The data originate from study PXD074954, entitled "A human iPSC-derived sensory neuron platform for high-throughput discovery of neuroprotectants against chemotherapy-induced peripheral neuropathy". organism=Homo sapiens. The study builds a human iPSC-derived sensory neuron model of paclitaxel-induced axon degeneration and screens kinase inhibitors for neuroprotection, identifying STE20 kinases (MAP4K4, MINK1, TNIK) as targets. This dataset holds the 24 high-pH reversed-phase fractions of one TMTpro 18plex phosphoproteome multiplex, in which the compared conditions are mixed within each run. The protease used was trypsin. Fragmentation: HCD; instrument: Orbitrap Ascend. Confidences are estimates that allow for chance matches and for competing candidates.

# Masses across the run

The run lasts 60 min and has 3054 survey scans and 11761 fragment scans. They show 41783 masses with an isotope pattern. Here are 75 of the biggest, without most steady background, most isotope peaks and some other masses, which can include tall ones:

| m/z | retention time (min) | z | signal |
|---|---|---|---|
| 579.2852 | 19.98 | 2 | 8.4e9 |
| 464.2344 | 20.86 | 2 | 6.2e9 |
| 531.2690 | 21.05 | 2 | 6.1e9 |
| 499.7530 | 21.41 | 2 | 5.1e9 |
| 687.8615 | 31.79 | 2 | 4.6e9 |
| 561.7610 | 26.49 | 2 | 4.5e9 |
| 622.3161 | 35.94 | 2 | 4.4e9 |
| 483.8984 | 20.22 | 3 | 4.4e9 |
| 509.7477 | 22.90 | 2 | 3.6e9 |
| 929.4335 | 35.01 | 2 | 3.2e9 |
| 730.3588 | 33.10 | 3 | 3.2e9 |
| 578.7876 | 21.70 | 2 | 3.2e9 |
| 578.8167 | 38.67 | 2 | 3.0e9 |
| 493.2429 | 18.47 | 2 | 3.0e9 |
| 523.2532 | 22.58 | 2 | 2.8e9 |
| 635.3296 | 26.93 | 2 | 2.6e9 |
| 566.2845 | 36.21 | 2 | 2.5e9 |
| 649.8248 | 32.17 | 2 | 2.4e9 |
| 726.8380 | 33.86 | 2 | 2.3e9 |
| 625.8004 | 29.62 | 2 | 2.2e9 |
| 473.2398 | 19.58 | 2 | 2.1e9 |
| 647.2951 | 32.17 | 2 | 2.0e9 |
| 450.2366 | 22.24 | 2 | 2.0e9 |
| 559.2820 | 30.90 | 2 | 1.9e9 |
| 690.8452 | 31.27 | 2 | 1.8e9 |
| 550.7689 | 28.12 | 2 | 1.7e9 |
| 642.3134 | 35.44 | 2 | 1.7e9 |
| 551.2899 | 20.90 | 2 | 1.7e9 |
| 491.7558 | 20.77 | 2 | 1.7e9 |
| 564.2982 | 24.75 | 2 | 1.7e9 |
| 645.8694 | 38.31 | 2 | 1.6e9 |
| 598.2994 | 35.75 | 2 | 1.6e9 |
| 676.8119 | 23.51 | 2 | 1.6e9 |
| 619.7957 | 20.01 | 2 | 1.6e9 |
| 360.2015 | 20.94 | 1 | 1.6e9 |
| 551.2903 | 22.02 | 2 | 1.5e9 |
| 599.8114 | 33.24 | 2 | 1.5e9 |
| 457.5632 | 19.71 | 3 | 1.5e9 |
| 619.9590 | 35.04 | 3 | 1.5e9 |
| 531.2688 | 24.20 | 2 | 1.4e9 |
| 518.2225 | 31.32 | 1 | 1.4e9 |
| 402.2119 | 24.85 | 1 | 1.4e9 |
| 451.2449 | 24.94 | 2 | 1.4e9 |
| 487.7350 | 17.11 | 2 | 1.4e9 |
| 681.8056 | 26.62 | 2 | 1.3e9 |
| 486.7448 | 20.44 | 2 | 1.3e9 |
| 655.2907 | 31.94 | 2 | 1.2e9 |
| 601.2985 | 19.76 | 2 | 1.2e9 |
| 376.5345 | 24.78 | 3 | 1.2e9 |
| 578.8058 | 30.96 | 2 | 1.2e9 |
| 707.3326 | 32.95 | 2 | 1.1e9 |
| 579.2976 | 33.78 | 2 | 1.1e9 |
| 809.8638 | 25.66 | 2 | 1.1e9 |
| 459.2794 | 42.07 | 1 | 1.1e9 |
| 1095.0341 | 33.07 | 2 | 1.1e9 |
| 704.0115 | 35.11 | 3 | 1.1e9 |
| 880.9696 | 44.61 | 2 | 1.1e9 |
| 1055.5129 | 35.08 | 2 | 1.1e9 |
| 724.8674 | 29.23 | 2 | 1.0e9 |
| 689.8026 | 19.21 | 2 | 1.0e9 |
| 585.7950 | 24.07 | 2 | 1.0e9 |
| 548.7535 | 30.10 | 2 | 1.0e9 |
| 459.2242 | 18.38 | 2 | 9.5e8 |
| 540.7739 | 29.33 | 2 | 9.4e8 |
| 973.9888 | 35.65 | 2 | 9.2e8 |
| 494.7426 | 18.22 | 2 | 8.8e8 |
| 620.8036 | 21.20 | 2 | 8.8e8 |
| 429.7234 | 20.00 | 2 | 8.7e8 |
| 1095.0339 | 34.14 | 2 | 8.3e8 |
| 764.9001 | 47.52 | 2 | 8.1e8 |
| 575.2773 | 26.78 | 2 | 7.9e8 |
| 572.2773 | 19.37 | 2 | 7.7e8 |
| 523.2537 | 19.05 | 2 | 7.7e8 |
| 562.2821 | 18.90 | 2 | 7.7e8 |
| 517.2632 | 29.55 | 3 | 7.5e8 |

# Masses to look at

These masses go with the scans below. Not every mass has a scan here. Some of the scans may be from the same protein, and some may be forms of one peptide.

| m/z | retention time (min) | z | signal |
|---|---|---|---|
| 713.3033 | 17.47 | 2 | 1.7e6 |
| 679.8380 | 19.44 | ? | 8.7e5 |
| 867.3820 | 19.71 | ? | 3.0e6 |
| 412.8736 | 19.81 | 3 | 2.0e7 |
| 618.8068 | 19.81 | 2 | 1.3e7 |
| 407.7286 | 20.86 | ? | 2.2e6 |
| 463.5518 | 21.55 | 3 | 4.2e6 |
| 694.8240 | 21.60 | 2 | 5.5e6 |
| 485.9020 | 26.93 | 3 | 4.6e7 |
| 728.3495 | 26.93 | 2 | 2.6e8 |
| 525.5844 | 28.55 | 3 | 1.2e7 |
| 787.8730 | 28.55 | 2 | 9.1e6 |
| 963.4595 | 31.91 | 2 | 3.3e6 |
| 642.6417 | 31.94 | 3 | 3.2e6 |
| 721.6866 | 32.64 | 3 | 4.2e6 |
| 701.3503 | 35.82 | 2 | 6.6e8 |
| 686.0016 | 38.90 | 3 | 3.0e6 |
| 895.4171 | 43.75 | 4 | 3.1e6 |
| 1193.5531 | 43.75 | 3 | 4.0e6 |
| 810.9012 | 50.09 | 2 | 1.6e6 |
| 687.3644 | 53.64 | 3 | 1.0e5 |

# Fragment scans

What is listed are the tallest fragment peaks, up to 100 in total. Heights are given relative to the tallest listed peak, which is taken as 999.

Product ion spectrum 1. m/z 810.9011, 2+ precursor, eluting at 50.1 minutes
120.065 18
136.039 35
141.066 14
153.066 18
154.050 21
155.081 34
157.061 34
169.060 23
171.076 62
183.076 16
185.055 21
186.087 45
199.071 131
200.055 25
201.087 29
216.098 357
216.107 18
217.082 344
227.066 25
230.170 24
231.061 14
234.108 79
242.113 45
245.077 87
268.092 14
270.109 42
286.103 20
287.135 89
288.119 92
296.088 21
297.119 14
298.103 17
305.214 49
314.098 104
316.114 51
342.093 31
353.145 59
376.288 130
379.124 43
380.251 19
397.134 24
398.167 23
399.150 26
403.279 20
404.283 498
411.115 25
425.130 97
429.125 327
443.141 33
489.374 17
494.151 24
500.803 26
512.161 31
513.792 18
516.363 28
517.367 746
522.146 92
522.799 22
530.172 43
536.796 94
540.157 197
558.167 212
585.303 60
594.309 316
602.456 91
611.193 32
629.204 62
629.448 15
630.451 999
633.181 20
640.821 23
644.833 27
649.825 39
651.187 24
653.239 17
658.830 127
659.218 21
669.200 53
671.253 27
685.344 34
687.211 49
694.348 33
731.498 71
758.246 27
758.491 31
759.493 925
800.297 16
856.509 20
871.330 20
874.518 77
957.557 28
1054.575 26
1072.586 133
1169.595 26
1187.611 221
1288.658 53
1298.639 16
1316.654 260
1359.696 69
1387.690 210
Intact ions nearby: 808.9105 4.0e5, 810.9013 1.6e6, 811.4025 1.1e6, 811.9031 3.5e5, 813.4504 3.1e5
Proposed peptide: none found

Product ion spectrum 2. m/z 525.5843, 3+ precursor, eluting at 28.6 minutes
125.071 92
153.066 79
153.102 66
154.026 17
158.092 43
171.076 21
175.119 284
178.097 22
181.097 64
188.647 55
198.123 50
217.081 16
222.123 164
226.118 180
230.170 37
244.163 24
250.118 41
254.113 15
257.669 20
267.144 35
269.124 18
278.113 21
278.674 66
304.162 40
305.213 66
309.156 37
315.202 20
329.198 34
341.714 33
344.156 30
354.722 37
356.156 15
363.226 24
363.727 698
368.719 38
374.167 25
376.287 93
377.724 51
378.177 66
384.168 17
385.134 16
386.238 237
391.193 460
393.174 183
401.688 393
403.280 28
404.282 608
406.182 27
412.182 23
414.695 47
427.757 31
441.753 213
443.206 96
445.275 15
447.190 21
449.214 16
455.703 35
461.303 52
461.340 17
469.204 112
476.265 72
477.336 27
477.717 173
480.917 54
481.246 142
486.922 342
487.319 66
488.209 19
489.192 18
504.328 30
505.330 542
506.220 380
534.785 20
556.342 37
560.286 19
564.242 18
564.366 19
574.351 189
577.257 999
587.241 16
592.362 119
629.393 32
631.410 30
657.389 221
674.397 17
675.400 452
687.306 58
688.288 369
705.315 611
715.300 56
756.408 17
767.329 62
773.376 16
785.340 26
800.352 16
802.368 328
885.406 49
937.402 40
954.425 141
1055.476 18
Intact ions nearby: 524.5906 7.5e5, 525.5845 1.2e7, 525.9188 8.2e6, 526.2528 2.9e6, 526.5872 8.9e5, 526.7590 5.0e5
Proposed peptide: (+304.21)-VTST(+79.97)PQADSER [98%]
Annotated peaks:
y1-NH3	158.092
y1	175.119
internal PQ-CO	198.123
internal SE	217.081
internal PQ	226.118
y2	304.162
whole tag	305.213
y6-H2O++	344.156
y3-NH3	374.167
a1	376.287
y3	391.193
y7-NH3++	393.174
y7++	401.688
b1	404.282
internal PQAD	412.182
y8-H3PO4++	443.206
a2	477.336
b2-H2O	487.319
y4-H2O	488.209
y4-NH3	489.192
b2	505.330
y4	506.220
a3	564.366
b3-H2O	574.351
y5	577.257
b3	592.362
b4-H3PO4	675.400
y6-H2O	687.306
y6-NH3	688.288
y6	705.315
b4	773.376
y7-NH3	785.340
y7	802.368
y8-H3PO4	885.406

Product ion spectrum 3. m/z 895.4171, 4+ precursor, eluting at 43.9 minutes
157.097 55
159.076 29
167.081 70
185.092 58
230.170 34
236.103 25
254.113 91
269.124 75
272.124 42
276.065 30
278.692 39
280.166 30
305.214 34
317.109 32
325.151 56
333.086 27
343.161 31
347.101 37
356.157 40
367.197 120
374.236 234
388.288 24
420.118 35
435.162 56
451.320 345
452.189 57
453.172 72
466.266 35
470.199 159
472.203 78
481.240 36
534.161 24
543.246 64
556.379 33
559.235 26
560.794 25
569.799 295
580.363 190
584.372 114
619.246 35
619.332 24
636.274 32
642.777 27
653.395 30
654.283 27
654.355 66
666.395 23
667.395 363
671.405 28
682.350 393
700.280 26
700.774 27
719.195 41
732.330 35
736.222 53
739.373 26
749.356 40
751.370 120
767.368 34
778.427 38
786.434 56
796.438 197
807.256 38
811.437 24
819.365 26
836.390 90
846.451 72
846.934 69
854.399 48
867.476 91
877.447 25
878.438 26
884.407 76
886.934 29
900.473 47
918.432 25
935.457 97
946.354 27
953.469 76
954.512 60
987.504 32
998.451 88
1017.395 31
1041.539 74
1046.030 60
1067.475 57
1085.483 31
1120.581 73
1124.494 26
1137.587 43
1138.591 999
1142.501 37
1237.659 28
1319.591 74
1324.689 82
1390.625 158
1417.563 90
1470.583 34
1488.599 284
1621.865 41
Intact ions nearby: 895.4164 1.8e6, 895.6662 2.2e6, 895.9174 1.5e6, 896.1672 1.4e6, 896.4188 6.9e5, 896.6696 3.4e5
Proposed peptide: (+304.21)-S(+79.97)PISDNSGC(+57.02)DAPGNSNPSLSVPSSAESEK(+304.21) [99%]
Annotated peaks:
internal PS-CO	157.097
internal SA	159.076
internal PS-H2O	167.081
internal PS	185.092
internal PSS-H2O	254.113
internal PGN	269.124
internal PSS	272.124
internal C(+57.02)D	276.065
whole tag	305.214
internal SDN	317.109
internal GC(+57.02)D	333.086
internal PSSA	343.161
internal C(+57.02)DA	347.101
internal PGNS	356.157
internal SGC(+57.02)D	420.118
y1	451.320
internal PGNSN	470.199
internal PSSAE	472.203
internal PSSAES	559.235
y8-H2O++	560.794
y8++	569.799
y2	580.363
b3-H3PO4	584.372
y9++	619.332
a3	654.355
y3	667.395
b4-H3PO4	671.405
b3	682.350
b4-H2O	751.370
y4-H2O	778.427
b5-H3PO4	786.434
y4	796.438
y13++	811.437
y5	867.476
b5	884.407
b6-H3PO4	900.473
y6	954.512
b7-H3PO4	987.504
b6	998.451
y7	1041.539
y18++	1046.030
b7-H2O	1067.475
b7	1085.483
y8-H2O	1120.581
b8-H2O	1124.494
y8	1138.591
b8	1142.501
y9	1237.659
b10-H3PO4	1319.591
y10	1324.689
b11-H3PO4	1390.625
b10	1417.563
b11-H2O	1470.583
b11	1488.599
y13	1621.865

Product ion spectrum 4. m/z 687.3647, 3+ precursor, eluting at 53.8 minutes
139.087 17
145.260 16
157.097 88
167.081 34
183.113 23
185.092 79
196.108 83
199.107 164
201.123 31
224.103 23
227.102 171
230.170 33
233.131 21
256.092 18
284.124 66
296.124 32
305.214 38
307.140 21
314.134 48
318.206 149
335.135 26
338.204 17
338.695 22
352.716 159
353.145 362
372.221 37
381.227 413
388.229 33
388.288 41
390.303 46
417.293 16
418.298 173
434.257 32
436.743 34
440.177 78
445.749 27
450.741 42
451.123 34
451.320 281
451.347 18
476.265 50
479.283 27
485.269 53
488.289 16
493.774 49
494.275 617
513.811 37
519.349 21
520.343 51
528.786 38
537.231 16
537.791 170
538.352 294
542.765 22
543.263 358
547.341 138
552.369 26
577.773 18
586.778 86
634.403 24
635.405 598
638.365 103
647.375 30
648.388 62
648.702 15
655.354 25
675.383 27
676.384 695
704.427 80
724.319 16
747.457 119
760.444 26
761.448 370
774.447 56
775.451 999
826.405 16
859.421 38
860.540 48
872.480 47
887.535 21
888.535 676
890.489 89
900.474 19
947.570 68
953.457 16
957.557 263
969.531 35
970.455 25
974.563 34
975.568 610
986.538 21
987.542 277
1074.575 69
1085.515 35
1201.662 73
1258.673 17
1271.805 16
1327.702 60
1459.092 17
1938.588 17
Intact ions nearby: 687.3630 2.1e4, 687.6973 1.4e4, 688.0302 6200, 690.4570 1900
Proposed peptide: (+304.21)-IEEVLSPEGS(+79.97)PSK(+304.21) [99%]
Annotated peaks:
internal SP-CO	157.097
internal SP-H2O	167.081
internal LS-H2O	183.113
internal SP	185.092
internal PE-CO	199.107
internal LS	201.123
internal PE	227.102
internal PEG	284.124
internal SPE-H2O	296.124
whole tag	305.214
internal SPE	314.134
y3++	318.206
y4-H3PO4++	352.716
y5-H3PO4++	381.227
a1	390.303
b1	418.298
y6-H3PO4++	445.749
internal PEGS(+79.97)	451.123
y1	451.320
y7-H3PO4++	494.275
a2	519.349
y2-H2O	520.343
y8-H3PO4++	537.791
y2	538.352
y7++	543.263
b2	547.341
y8-H2O++	577.773
y8++	586.778
y3	635.405
a3	648.388
b3	676.384
y4-H3PO4	704.427
a4	747.457
y5-H3PO4	761.448
b4	775.451
y5	859.421
a5	860.540
b5	888.535
y6-H3PO4	890.489
a6	947.570
b6-H2O	957.557
y6-H2O	970.455
b6	975.568
y7-H3PO4	987.542
y8-H3PO4	1074.575
y7	1085.515
b8	1201.662
b9	1258.673
b10-H3PO4	1327.702

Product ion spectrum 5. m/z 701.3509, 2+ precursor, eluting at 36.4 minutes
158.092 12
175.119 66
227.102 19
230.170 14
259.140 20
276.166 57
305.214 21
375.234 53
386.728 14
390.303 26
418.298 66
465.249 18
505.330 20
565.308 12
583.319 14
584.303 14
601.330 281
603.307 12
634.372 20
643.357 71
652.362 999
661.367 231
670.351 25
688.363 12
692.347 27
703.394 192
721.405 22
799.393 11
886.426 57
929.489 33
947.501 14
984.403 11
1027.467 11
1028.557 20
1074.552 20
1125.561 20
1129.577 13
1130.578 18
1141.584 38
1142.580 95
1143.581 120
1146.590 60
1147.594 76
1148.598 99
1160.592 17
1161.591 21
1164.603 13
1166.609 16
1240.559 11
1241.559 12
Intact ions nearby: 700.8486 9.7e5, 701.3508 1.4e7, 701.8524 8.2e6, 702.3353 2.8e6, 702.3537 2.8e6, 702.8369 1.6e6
Proposed peptide: (+304.21)-ISES(+79.97)PEVTR [99%]
Annotated peaks:
y1-NH3	158.092
y1	175.119
internal PE	227.102
y2-NH3	259.140
y2	276.166
whole tag	305.214
y3	375.234
a1	390.303
b1	418.298
b2	505.330
y5-H2O	583.319
y5-NH3	584.303
y5	601.330
b3	634.372
precursor-H3PO4++	652.362
y6-H3PO4	670.351
precursor-H2O++	692.347
b4-H3PO4	703.394
y7-H3PO4	799.393
y8-H3PO4	886.426
b6-H3PO4	929.489
y8	984.403
b6	1027.467
b7-H3PO4	1028.557

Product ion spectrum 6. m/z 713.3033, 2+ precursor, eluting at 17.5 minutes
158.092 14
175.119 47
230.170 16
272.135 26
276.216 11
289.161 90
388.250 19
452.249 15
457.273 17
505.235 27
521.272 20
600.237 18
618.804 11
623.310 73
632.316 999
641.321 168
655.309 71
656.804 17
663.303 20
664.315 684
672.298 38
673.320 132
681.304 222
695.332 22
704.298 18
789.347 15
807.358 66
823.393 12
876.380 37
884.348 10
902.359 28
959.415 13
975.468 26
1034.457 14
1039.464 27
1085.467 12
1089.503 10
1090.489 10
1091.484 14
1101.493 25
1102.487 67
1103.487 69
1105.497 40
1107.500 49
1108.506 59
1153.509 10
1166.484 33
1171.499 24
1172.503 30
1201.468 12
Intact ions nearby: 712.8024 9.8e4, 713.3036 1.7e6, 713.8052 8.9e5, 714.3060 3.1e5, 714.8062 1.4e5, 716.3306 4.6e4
Proposed peptide: (+304.21)-M(+15.99)S(+79.97)GSASSENR [95%]
Annotated peaks:
y1-NH3	158.092
y1	175.119
y2-NH3	272.135
y2	289.161
b1	452.249
y4	505.235
b2-H3PO4	521.272
y6	663.303
precursor-H3PO4++	664.315
precursor-CH4SO++	681.304
precursor-H2O++	704.298
y8-H2O	789.347
y8	807.358
b6-H3PO4	823.393
y9-H3PO4	876.380
b8-H3PO4	1039.464
b9-H3PO4	1153.509

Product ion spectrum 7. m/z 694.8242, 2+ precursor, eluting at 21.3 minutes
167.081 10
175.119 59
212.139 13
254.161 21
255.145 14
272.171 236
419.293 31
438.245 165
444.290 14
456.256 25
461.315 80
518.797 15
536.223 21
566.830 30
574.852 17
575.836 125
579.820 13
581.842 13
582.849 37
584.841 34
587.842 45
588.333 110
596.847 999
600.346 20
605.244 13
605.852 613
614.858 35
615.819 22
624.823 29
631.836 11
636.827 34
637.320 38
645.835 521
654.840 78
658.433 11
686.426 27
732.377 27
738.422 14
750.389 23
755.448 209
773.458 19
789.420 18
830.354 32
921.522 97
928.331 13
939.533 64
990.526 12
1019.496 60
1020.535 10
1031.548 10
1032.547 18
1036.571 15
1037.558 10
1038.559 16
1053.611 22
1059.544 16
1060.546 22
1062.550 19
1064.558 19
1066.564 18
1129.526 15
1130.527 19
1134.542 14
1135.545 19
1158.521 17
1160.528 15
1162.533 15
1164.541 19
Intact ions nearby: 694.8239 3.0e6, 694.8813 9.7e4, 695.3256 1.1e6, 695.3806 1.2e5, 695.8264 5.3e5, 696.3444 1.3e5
Proposed peptide: (+304.21)-RPQS(+79.97)PS(+79.97)PR [99%]
Annotated peaks:
y1	175.119
y2-H2O	254.161
y2-NH3	255.145
y2	272.171
y4-H3PO4	438.245
b1	461.315
y4	536.223
y5-H3PO4	605.244
precursor-H3PO4++	645.835
a3	658.433
b3	686.426
b4-H3PO4	755.448
y7-H3PO4	830.354
y7	928.331
b6-H3PO4	1019.496

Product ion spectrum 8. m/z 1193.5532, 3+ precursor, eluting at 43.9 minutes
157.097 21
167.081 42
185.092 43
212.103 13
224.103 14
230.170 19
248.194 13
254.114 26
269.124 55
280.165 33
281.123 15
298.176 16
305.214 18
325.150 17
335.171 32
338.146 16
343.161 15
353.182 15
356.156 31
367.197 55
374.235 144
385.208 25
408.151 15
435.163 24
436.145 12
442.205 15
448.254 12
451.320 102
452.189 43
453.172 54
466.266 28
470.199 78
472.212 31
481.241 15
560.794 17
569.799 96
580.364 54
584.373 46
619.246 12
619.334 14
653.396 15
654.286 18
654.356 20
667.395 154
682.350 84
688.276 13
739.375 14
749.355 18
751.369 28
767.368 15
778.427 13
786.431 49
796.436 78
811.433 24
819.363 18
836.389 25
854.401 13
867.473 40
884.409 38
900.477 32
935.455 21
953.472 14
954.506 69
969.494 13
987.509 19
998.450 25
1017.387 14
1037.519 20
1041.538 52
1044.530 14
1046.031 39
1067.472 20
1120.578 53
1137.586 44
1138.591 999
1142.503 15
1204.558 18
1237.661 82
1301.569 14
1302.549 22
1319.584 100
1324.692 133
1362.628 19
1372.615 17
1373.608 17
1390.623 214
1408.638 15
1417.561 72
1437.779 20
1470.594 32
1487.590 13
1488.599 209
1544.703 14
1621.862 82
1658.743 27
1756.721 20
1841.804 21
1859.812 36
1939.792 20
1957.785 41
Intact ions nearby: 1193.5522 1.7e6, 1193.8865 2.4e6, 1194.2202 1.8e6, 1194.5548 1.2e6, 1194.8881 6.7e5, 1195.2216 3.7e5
Same neutral mass as scan 3, at another charge and at about the same time. The peaks in common include that scan's y8, y8++, y9, y9++, y10, y13, y13++ and y18++.
Proposed peptide: (+304.21)-S(+79.97)PISDNSGC(+57.02)DAPGNSNPSLSVPSSAESEK(+304.21) [99%]
Annotated peaks:
internal PS-CO	157.097
internal PS-H2O	167.081
internal PS	185.092
internal NP	212.103
internal PGN	269.124
internal PIS-H2O	280.165
internal PIS	298.176
whole tag	305.214
internal PSSA	343.161
internal PGNS	356.156
internal PSLS	385.208
y1	451.320
internal PGNSN	470.199
b1	472.212
y8-H2O++	560.794
y8++	569.799
y2	580.364
b3-H3PO4	584.373
y9++	619.334
a3	654.356
y3	667.395
b3	682.350
b4-H2O	751.369
y4-H2O	778.427
b5-H3PO4	786.431
y4	796.436
y13++	811.433
y5	867.473
b5	884.409
b6-H3PO4	900.477
y6	954.506
b7-H3PO4	987.509
b6	998.450
y18-NH3++	1037.519
y7	1041.538
b8-H3PO4	1044.530
y18++	1046.031
b7-H2O	1067.472
y8-H2O	1120.578
y8	1138.591
b8	1142.503
b9-H3PO4	1204.558
y9	1237.661
b10-H3PO4	1319.584
y10	1324.692
b11-H3PO4	1390.623
b10	1417.561
y11	1437.779
b11-H2O	1470.594
b11	1488.599
b13-H3PO4	1544.703
y13	1621.862
b14-H3PO4	1658.743
b14	1756.721
b16-H3PO4	1859.812
b16-H2O	1939.792
b16	1957.785

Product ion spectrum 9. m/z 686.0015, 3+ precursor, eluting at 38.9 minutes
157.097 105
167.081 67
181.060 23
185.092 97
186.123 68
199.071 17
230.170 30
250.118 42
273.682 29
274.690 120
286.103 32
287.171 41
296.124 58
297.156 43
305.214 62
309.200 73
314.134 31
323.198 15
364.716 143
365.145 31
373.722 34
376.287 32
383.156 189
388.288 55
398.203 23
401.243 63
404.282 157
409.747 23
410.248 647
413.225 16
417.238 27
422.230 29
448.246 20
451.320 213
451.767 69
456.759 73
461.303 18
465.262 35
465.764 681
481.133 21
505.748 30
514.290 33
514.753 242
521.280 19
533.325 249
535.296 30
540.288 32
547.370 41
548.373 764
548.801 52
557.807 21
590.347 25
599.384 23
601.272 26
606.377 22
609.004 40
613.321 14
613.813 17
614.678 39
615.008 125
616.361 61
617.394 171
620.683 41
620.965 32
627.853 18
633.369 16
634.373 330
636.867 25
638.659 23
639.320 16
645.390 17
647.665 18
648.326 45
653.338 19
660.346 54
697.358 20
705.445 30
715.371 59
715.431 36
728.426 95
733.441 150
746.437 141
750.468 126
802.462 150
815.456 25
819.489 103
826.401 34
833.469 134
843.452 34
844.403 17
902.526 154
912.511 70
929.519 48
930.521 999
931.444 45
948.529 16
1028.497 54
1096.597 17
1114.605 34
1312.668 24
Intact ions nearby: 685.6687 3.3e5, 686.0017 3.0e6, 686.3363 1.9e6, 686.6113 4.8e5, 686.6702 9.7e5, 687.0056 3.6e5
Proposed peptide: (+304.21)-VETVS(+79.97)QPSES(+79.97)PK(+304.21) [99%]
Annotated peaks:
internal PS-CO	157.097
internal PS-H2O	167.081
internal PS	185.092
y2++	274.690
internal PSE-H2O	296.124
whole tag	305.214
y3-H3PO4++	309.200
internal PSE	314.134
y4-H3PO4++	373.722
a1	376.287
b1	404.282
y5-H3PO4++	417.238
y1	451.320
y6-H3PO4++	465.764
internal PSES(+79.97)	481.133
y6-H2O++	505.748
y6++	514.753
b2	533.325
y2	548.373
a3	606.377
b3-H2O	616.361
y3-H3PO4	617.394
b3	634.373
precursor-H3PO4+++	653.338
y3-H2O	697.358
a4	705.445
y3	715.371
b4-H2O	715.431
b4	733.441
y4-H3PO4	746.437
b5-H3PO4	802.462
y4-H2O	826.401
y5-H3PO4	833.469
b6-H3PO4	930.521
y5	931.444
b6	1028.497
b8-H3PO4	1114.605

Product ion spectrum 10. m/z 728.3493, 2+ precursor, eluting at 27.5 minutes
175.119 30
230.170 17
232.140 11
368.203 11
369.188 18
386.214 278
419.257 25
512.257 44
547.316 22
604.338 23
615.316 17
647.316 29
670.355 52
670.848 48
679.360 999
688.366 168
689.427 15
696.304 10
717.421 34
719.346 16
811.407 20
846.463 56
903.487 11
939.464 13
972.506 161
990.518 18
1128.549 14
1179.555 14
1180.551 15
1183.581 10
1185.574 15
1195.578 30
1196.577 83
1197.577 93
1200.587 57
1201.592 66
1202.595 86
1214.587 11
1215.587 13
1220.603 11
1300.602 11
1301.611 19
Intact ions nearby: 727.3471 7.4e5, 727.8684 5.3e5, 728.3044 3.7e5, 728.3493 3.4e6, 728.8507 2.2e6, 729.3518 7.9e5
Proposed peptide: (+304.21)-NQGIEGS(+79.97)PGGR [99%]
Annotated peaks:
y1	175.119
y2	232.140
y4-H2O	368.203
y4-NH3	369.188
y4	386.214
b1	419.257
y6-H3PO4	512.257
b2	547.316
b3	604.338
precursor-H3PO4++	679.360
a4	689.427
b4	717.421
precursor-H2O++	719.346
y9-H3PO4	811.407
b5	846.463
b6	903.487
y10-H3PO4	939.464
b7-H3PO4	972.506

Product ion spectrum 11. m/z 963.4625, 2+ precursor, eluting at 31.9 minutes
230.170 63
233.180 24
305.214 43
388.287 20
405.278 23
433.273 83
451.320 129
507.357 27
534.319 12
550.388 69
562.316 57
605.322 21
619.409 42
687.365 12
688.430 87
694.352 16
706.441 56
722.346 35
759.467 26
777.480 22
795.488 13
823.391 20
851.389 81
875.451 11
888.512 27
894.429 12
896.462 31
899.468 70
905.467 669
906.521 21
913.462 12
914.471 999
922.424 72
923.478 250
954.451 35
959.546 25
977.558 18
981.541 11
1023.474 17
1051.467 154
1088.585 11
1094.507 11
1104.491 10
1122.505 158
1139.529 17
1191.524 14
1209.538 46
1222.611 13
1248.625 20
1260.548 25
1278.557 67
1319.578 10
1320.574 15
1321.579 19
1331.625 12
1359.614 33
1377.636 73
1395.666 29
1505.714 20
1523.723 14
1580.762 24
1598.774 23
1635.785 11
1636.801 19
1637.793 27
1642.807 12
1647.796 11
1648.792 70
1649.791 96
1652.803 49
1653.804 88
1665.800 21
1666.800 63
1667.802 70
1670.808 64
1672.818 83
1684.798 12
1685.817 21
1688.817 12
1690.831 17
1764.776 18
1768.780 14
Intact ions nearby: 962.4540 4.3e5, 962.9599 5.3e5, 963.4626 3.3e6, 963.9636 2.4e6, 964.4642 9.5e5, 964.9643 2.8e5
Proposed peptide: (+304.21)-QEC(+57.02)EAEASS(+79.97)VK(+304.21) [98%]
Annotated peaks:
whole tag	305.214
a1	405.278
b1	433.273
y1	451.320
a2	534.319
y2	550.388
b2	562.316
y3-H3PO4	619.409
a3	694.352
y4-H3PO4	706.441
b3	722.346
y5-H3PO4	777.480
a4	823.391
b4	851.389
y5	875.451
a5	894.429
y6-H3PO4	906.521
precursor-H3PO4++	914.471
b5	922.424
precursor-H2O++	954.451
y7-H3PO4	977.558
a6	1023.474
b6	1051.467
a7	1094.507
b7-H2O	1104.491
b7	1122.505
b8-H2O	1191.524
b8	1209.538
b9-H3PO4	1278.557
b10-H3PO4	1377.636
y10-H3PO4	1395.666

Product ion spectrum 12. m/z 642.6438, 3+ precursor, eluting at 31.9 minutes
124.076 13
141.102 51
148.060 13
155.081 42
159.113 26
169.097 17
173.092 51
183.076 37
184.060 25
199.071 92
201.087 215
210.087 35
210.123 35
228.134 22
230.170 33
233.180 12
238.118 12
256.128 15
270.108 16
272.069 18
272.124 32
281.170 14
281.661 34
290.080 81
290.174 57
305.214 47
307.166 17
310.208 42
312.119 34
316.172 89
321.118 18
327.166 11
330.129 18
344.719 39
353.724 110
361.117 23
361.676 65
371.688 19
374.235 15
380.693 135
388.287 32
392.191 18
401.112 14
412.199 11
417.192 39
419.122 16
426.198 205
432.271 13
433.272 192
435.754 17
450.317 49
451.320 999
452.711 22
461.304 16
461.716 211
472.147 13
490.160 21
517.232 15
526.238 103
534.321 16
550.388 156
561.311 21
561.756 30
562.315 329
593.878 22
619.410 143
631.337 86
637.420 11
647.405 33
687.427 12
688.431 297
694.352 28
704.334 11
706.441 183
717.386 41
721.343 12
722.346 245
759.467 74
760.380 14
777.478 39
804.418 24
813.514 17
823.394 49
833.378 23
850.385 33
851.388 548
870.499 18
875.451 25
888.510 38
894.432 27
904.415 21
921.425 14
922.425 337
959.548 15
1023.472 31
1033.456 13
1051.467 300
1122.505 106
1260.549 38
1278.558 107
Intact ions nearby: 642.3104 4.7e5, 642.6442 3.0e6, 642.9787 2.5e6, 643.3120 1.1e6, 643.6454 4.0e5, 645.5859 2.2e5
The same neutral mass as scan 11, in a different charge state and at about the same time. Recurring here: that scan's b3, b4, b5, b6, b7, y1, y2 and y5.
Proposed peptide: (+304.21)-QEC(+57.02)EAEASS(+79.97)VK(+304.21) [98%]
Annotated peaks:
internal EA-CO	173.092
internal EA-H2O	183.076
internal EA	201.087
internal EC(+57.02)-H2O	272.069
internal AEA	272.124
internal EC(+57.02)	290.080
whole tag	305.214
y3-H3PO4++	310.208
internal EAE-H2O	312.119
internal EAE	330.129
y4-H3PO4++	353.724
internal C(+57.02)EA	361.117
internal EC(+57.02)E-H2O	401.112
internal EC(+57.02)E	419.122
b1	433.272
y1	451.320
internal EC(+57.02)EA	490.160
a2	534.321
y2	550.388
b2	562.315
y3-H3PO4	619.410
a3	694.352
b3-H2O	704.334
y4-H3PO4	706.441
y3	717.386
b3	722.346
y5-H3PO4	777.478
y4	804.418
a4	823.394
b4-H2O	833.378
b4	851.388
y5	875.451
a5	894.432
b5-H2O	904.415
b5	922.425
a6	1023.472
b6-H2O	1033.456
b6	1051.467
b7	1122.505
b9-H3PO4	1278.558

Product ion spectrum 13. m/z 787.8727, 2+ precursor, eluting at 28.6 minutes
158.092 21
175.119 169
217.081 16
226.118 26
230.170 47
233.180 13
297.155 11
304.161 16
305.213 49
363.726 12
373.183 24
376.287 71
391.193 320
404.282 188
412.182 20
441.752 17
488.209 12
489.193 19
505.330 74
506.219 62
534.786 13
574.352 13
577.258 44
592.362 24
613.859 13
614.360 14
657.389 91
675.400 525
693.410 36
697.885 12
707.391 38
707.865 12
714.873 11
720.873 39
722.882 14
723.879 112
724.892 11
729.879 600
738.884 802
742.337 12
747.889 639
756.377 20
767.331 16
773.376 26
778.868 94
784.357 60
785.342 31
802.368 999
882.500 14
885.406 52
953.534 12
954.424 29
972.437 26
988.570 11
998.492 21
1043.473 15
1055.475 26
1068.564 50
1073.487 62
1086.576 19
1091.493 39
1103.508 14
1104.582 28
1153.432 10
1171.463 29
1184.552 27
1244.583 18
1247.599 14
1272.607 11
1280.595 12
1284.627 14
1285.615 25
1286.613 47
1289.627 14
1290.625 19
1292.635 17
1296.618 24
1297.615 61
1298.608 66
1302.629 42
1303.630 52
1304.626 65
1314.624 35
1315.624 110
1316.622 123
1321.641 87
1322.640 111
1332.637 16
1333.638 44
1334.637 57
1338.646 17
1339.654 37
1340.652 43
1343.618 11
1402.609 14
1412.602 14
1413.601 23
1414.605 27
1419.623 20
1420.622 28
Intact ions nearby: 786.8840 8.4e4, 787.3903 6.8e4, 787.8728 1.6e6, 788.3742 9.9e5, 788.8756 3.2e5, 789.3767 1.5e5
Same neutral mass as scan 2, at another charge and at about the same time. Shared peaks include that scan's b3, b4, y1, y2, y3, y4, y5 and y7.
Proposed peptide: (+304.21)-VTST(+79.97)PQADSER [99%]
Annotated peaks:
y1-NH3	158.092
y1	175.119
internal SE	217.081
internal PQ	226.118
internal PQA	297.155
y2	304.161
whole tag	305.213
y3-H2O	373.183
a1	376.287
y3	391.193
b1	404.282
internal PQAD	412.182
y4-H2O	488.209
y4-NH3	489.193
b2	505.330
y4	506.219
b3-H2O	574.352
y5	577.258
b3	592.362
b4-H3PO4	675.400
precursor-H3PO4++	738.884
b4	773.376
precursor-H2O++	778.868
y7-H2O	784.357
y7-NH3	785.342
y7	802.368
y8-H3PO4	885.406
y9-H3PO4	972.437
b6	998.492
y10-H3PO4	1073.487
b8-H3PO4	1086.576
y10	1171.463
b8	1184.552

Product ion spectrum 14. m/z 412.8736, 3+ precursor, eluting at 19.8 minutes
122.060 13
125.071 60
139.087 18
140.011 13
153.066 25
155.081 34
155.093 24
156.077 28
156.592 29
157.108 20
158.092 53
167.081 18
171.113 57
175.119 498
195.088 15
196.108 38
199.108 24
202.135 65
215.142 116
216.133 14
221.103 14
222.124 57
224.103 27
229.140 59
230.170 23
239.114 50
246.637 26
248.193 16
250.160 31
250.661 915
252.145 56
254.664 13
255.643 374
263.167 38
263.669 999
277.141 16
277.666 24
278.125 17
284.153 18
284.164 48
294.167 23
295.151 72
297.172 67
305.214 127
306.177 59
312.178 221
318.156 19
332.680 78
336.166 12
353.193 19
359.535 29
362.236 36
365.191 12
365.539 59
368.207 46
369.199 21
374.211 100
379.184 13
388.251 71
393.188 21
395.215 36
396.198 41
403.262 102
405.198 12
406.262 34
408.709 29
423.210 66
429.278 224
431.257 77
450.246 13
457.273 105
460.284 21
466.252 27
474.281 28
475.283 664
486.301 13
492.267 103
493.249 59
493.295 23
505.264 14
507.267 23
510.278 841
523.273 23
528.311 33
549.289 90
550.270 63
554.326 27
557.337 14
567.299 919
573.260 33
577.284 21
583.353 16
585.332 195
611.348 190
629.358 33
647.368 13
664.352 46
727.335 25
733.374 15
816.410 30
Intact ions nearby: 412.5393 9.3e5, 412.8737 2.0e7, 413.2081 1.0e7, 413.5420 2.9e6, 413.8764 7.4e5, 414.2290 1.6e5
Proposed peptide: (+304.21)-TS(+79.97)PGPTHR [95%]
Annotated peaks:
internal PG	155.081
y2++	156.592
y1-H2O	157.108
y1-NH3	158.092
internal PT-CO	171.113
y1	175.119
internal PT	199.108
internal TH-H2O	221.103
y6+++	222.124
internal TH	239.114
y4-H2O++	246.637
y4++	255.643
y5++	284.153
y2-H2O	294.167
y2-NH3	295.151
whole tag	305.214
y2	312.178
internal PTH-H2O	318.156
y6++	332.680
internal PTH	336.166
internal GPTH	393.188
y3-H2O	395.215
y3-NH3	396.198
b1	406.262
b2-H3PO4	475.283
y4-H2O	492.267
y4-NH3	493.249
y4	510.278
y5-H2O	549.289
y5-NH3	550.270
y5	567.299
b2	573.260
b4-H3PO4	629.358
y6	664.352
b4	727.335
y7-H3PO4	733.374

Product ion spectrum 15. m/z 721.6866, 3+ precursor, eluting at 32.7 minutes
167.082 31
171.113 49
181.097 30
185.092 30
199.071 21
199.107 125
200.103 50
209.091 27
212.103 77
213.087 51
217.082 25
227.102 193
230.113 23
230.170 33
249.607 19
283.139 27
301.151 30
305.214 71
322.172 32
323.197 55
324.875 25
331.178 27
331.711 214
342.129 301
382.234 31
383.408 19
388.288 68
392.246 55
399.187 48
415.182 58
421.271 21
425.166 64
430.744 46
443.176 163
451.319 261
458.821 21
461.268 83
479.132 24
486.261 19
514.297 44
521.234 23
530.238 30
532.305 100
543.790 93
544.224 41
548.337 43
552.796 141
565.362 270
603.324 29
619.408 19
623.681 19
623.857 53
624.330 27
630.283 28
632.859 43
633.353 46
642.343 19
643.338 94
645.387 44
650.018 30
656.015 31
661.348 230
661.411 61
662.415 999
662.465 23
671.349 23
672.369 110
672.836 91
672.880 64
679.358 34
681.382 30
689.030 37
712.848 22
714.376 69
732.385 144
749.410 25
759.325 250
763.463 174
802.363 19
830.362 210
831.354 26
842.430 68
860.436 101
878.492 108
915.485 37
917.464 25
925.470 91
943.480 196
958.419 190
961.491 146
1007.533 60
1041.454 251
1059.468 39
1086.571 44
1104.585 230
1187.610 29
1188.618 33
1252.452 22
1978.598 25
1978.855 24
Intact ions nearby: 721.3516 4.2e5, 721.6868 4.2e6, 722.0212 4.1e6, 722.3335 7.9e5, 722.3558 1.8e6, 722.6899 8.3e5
Proposed peptide: (+304.21)-SS(+79.97)AEAQTPEDTPNK(+304.21) [98%]
Annotated peaks:
internal TP-CO	171.113
internal TP-H2O	181.097
internal DT-H2O	199.071
internal TP	199.107
internal AQ	200.103
internal PE-H2O	209.091
internal PN	212.103
internal DT	217.082
internal PE	227.102
internal QT	230.113
internal AQT-H2O	283.139
internal AQT	301.151
whole tag	305.214
y3-NH3++	323.197
y3++	331.711
internal PED	342.129
y4++	382.234
b1	392.246
y5-H2O++	430.744
internal TPED	443.176
y1	451.319
b2-H3PO4	461.268
b3-H3PO4	532.305
y7-H2O++	543.790
y2-NH3	548.337
y7++	552.796
y2	565.362
y8++	603.324
b3	630.283
y3-NH3	645.387
b4-H3PO4	661.348
y3	662.415
precursor-H3PO4+++	689.030
b5-H3PO4	732.385
b4	759.325
y4	763.463
a5	802.363
b5	830.362
b6-H3PO4	860.436
y5	878.492
b6	958.419
b7-H3PO4	961.491
y6	1007.533
b7-H2O	1041.454
b7	1059.468
y7-H2O	1086.571
y7	1104.585

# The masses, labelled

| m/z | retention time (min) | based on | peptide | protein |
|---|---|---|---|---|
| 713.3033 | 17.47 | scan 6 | (+304.21)-M(+15.99)S(+79.97)GSASSENR | TGOLN2 |
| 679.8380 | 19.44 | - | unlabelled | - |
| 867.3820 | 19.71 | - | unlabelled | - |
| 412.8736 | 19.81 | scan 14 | (+304.21)-TS(+79.97)PGPTHR | KANK1 |
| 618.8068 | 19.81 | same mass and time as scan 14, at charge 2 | (+304.21)-TS(+79.97)PGPTHR | KANK1 |
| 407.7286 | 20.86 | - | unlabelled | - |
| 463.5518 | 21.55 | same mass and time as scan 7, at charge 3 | (+304.21)-RPQS(+79.97)PS(+79.97)PR | SCAF11 |
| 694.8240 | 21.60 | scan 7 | (+304.21)-RPQS(+79.97)PS(+79.97)PR | SCAF11 |
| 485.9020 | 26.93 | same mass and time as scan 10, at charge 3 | (+304.21)-NQGIEGS(+79.97)PGGR | CCDC9B |
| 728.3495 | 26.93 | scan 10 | (+304.21)-NQGIEGS(+79.97)PGGR | CCDC9B |
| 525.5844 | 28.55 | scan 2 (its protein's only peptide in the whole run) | (+304.21)-VTST(+79.97)PQADSER | NHSL2 (rests on one peptide) |
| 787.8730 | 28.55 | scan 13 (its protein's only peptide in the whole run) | (+304.21)-VTST(+79.97)PQADSER | NHSL2 (rests on one peptide) |
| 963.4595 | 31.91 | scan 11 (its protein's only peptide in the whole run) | (+304.21)-QEC(+57.02)EAEASS(+79.97)VK(+304.21) | CHD7 (rests on one peptide) |
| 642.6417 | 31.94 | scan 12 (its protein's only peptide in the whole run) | (+304.21)-QEC(+57.02)EAEASS(+79.97)VK(+304.21) | CHD7 (rests on one peptide) |
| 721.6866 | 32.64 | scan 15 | (+304.21)-SS(+79.97)AEAQTPEDTPNK(+304.21) | TGOLN2 |
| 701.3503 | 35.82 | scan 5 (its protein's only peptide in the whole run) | (+304.21)-ISES(+79.97)PEVTR | PLEKHA4 (rests on one peptide) |
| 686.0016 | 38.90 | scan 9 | (+304.21)-VETVS(+79.97)QPSES(+79.97)PK(+304.21) | SCAF11 |
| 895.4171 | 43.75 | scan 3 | (+304.21)-S(+79.97)PISDNSGC(+57.02)DAPGNSNPSLSVPSSAESEK(+304.21) | SCAF11 |
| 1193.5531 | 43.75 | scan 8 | (+304.21)-S(+79.97)PISDNSGC(+57.02)DAPGNSNPSLSVPSSAESEK(+304.21) | SCAF11 |
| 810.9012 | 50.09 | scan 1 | unlabelled | - |
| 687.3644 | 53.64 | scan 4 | (+304.21)-IEEVLSPEGS(+79.97)PSK(+304.21) | ADD3 |

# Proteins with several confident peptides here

- Scans 3, 7, 8 and 9: 3 peptides of Protein SCAF11 (SCAF11, Q99590). These scans cover residues 338-366, 767-778 and 813-820 of its 1463 residues.
- Scans 6 and 15: 2 peptides of Trans-Golgi network integral membrane protein 2 (TGOLN2, O43493). These scans cover residues 70-83 and 346-355 of its 437 residues.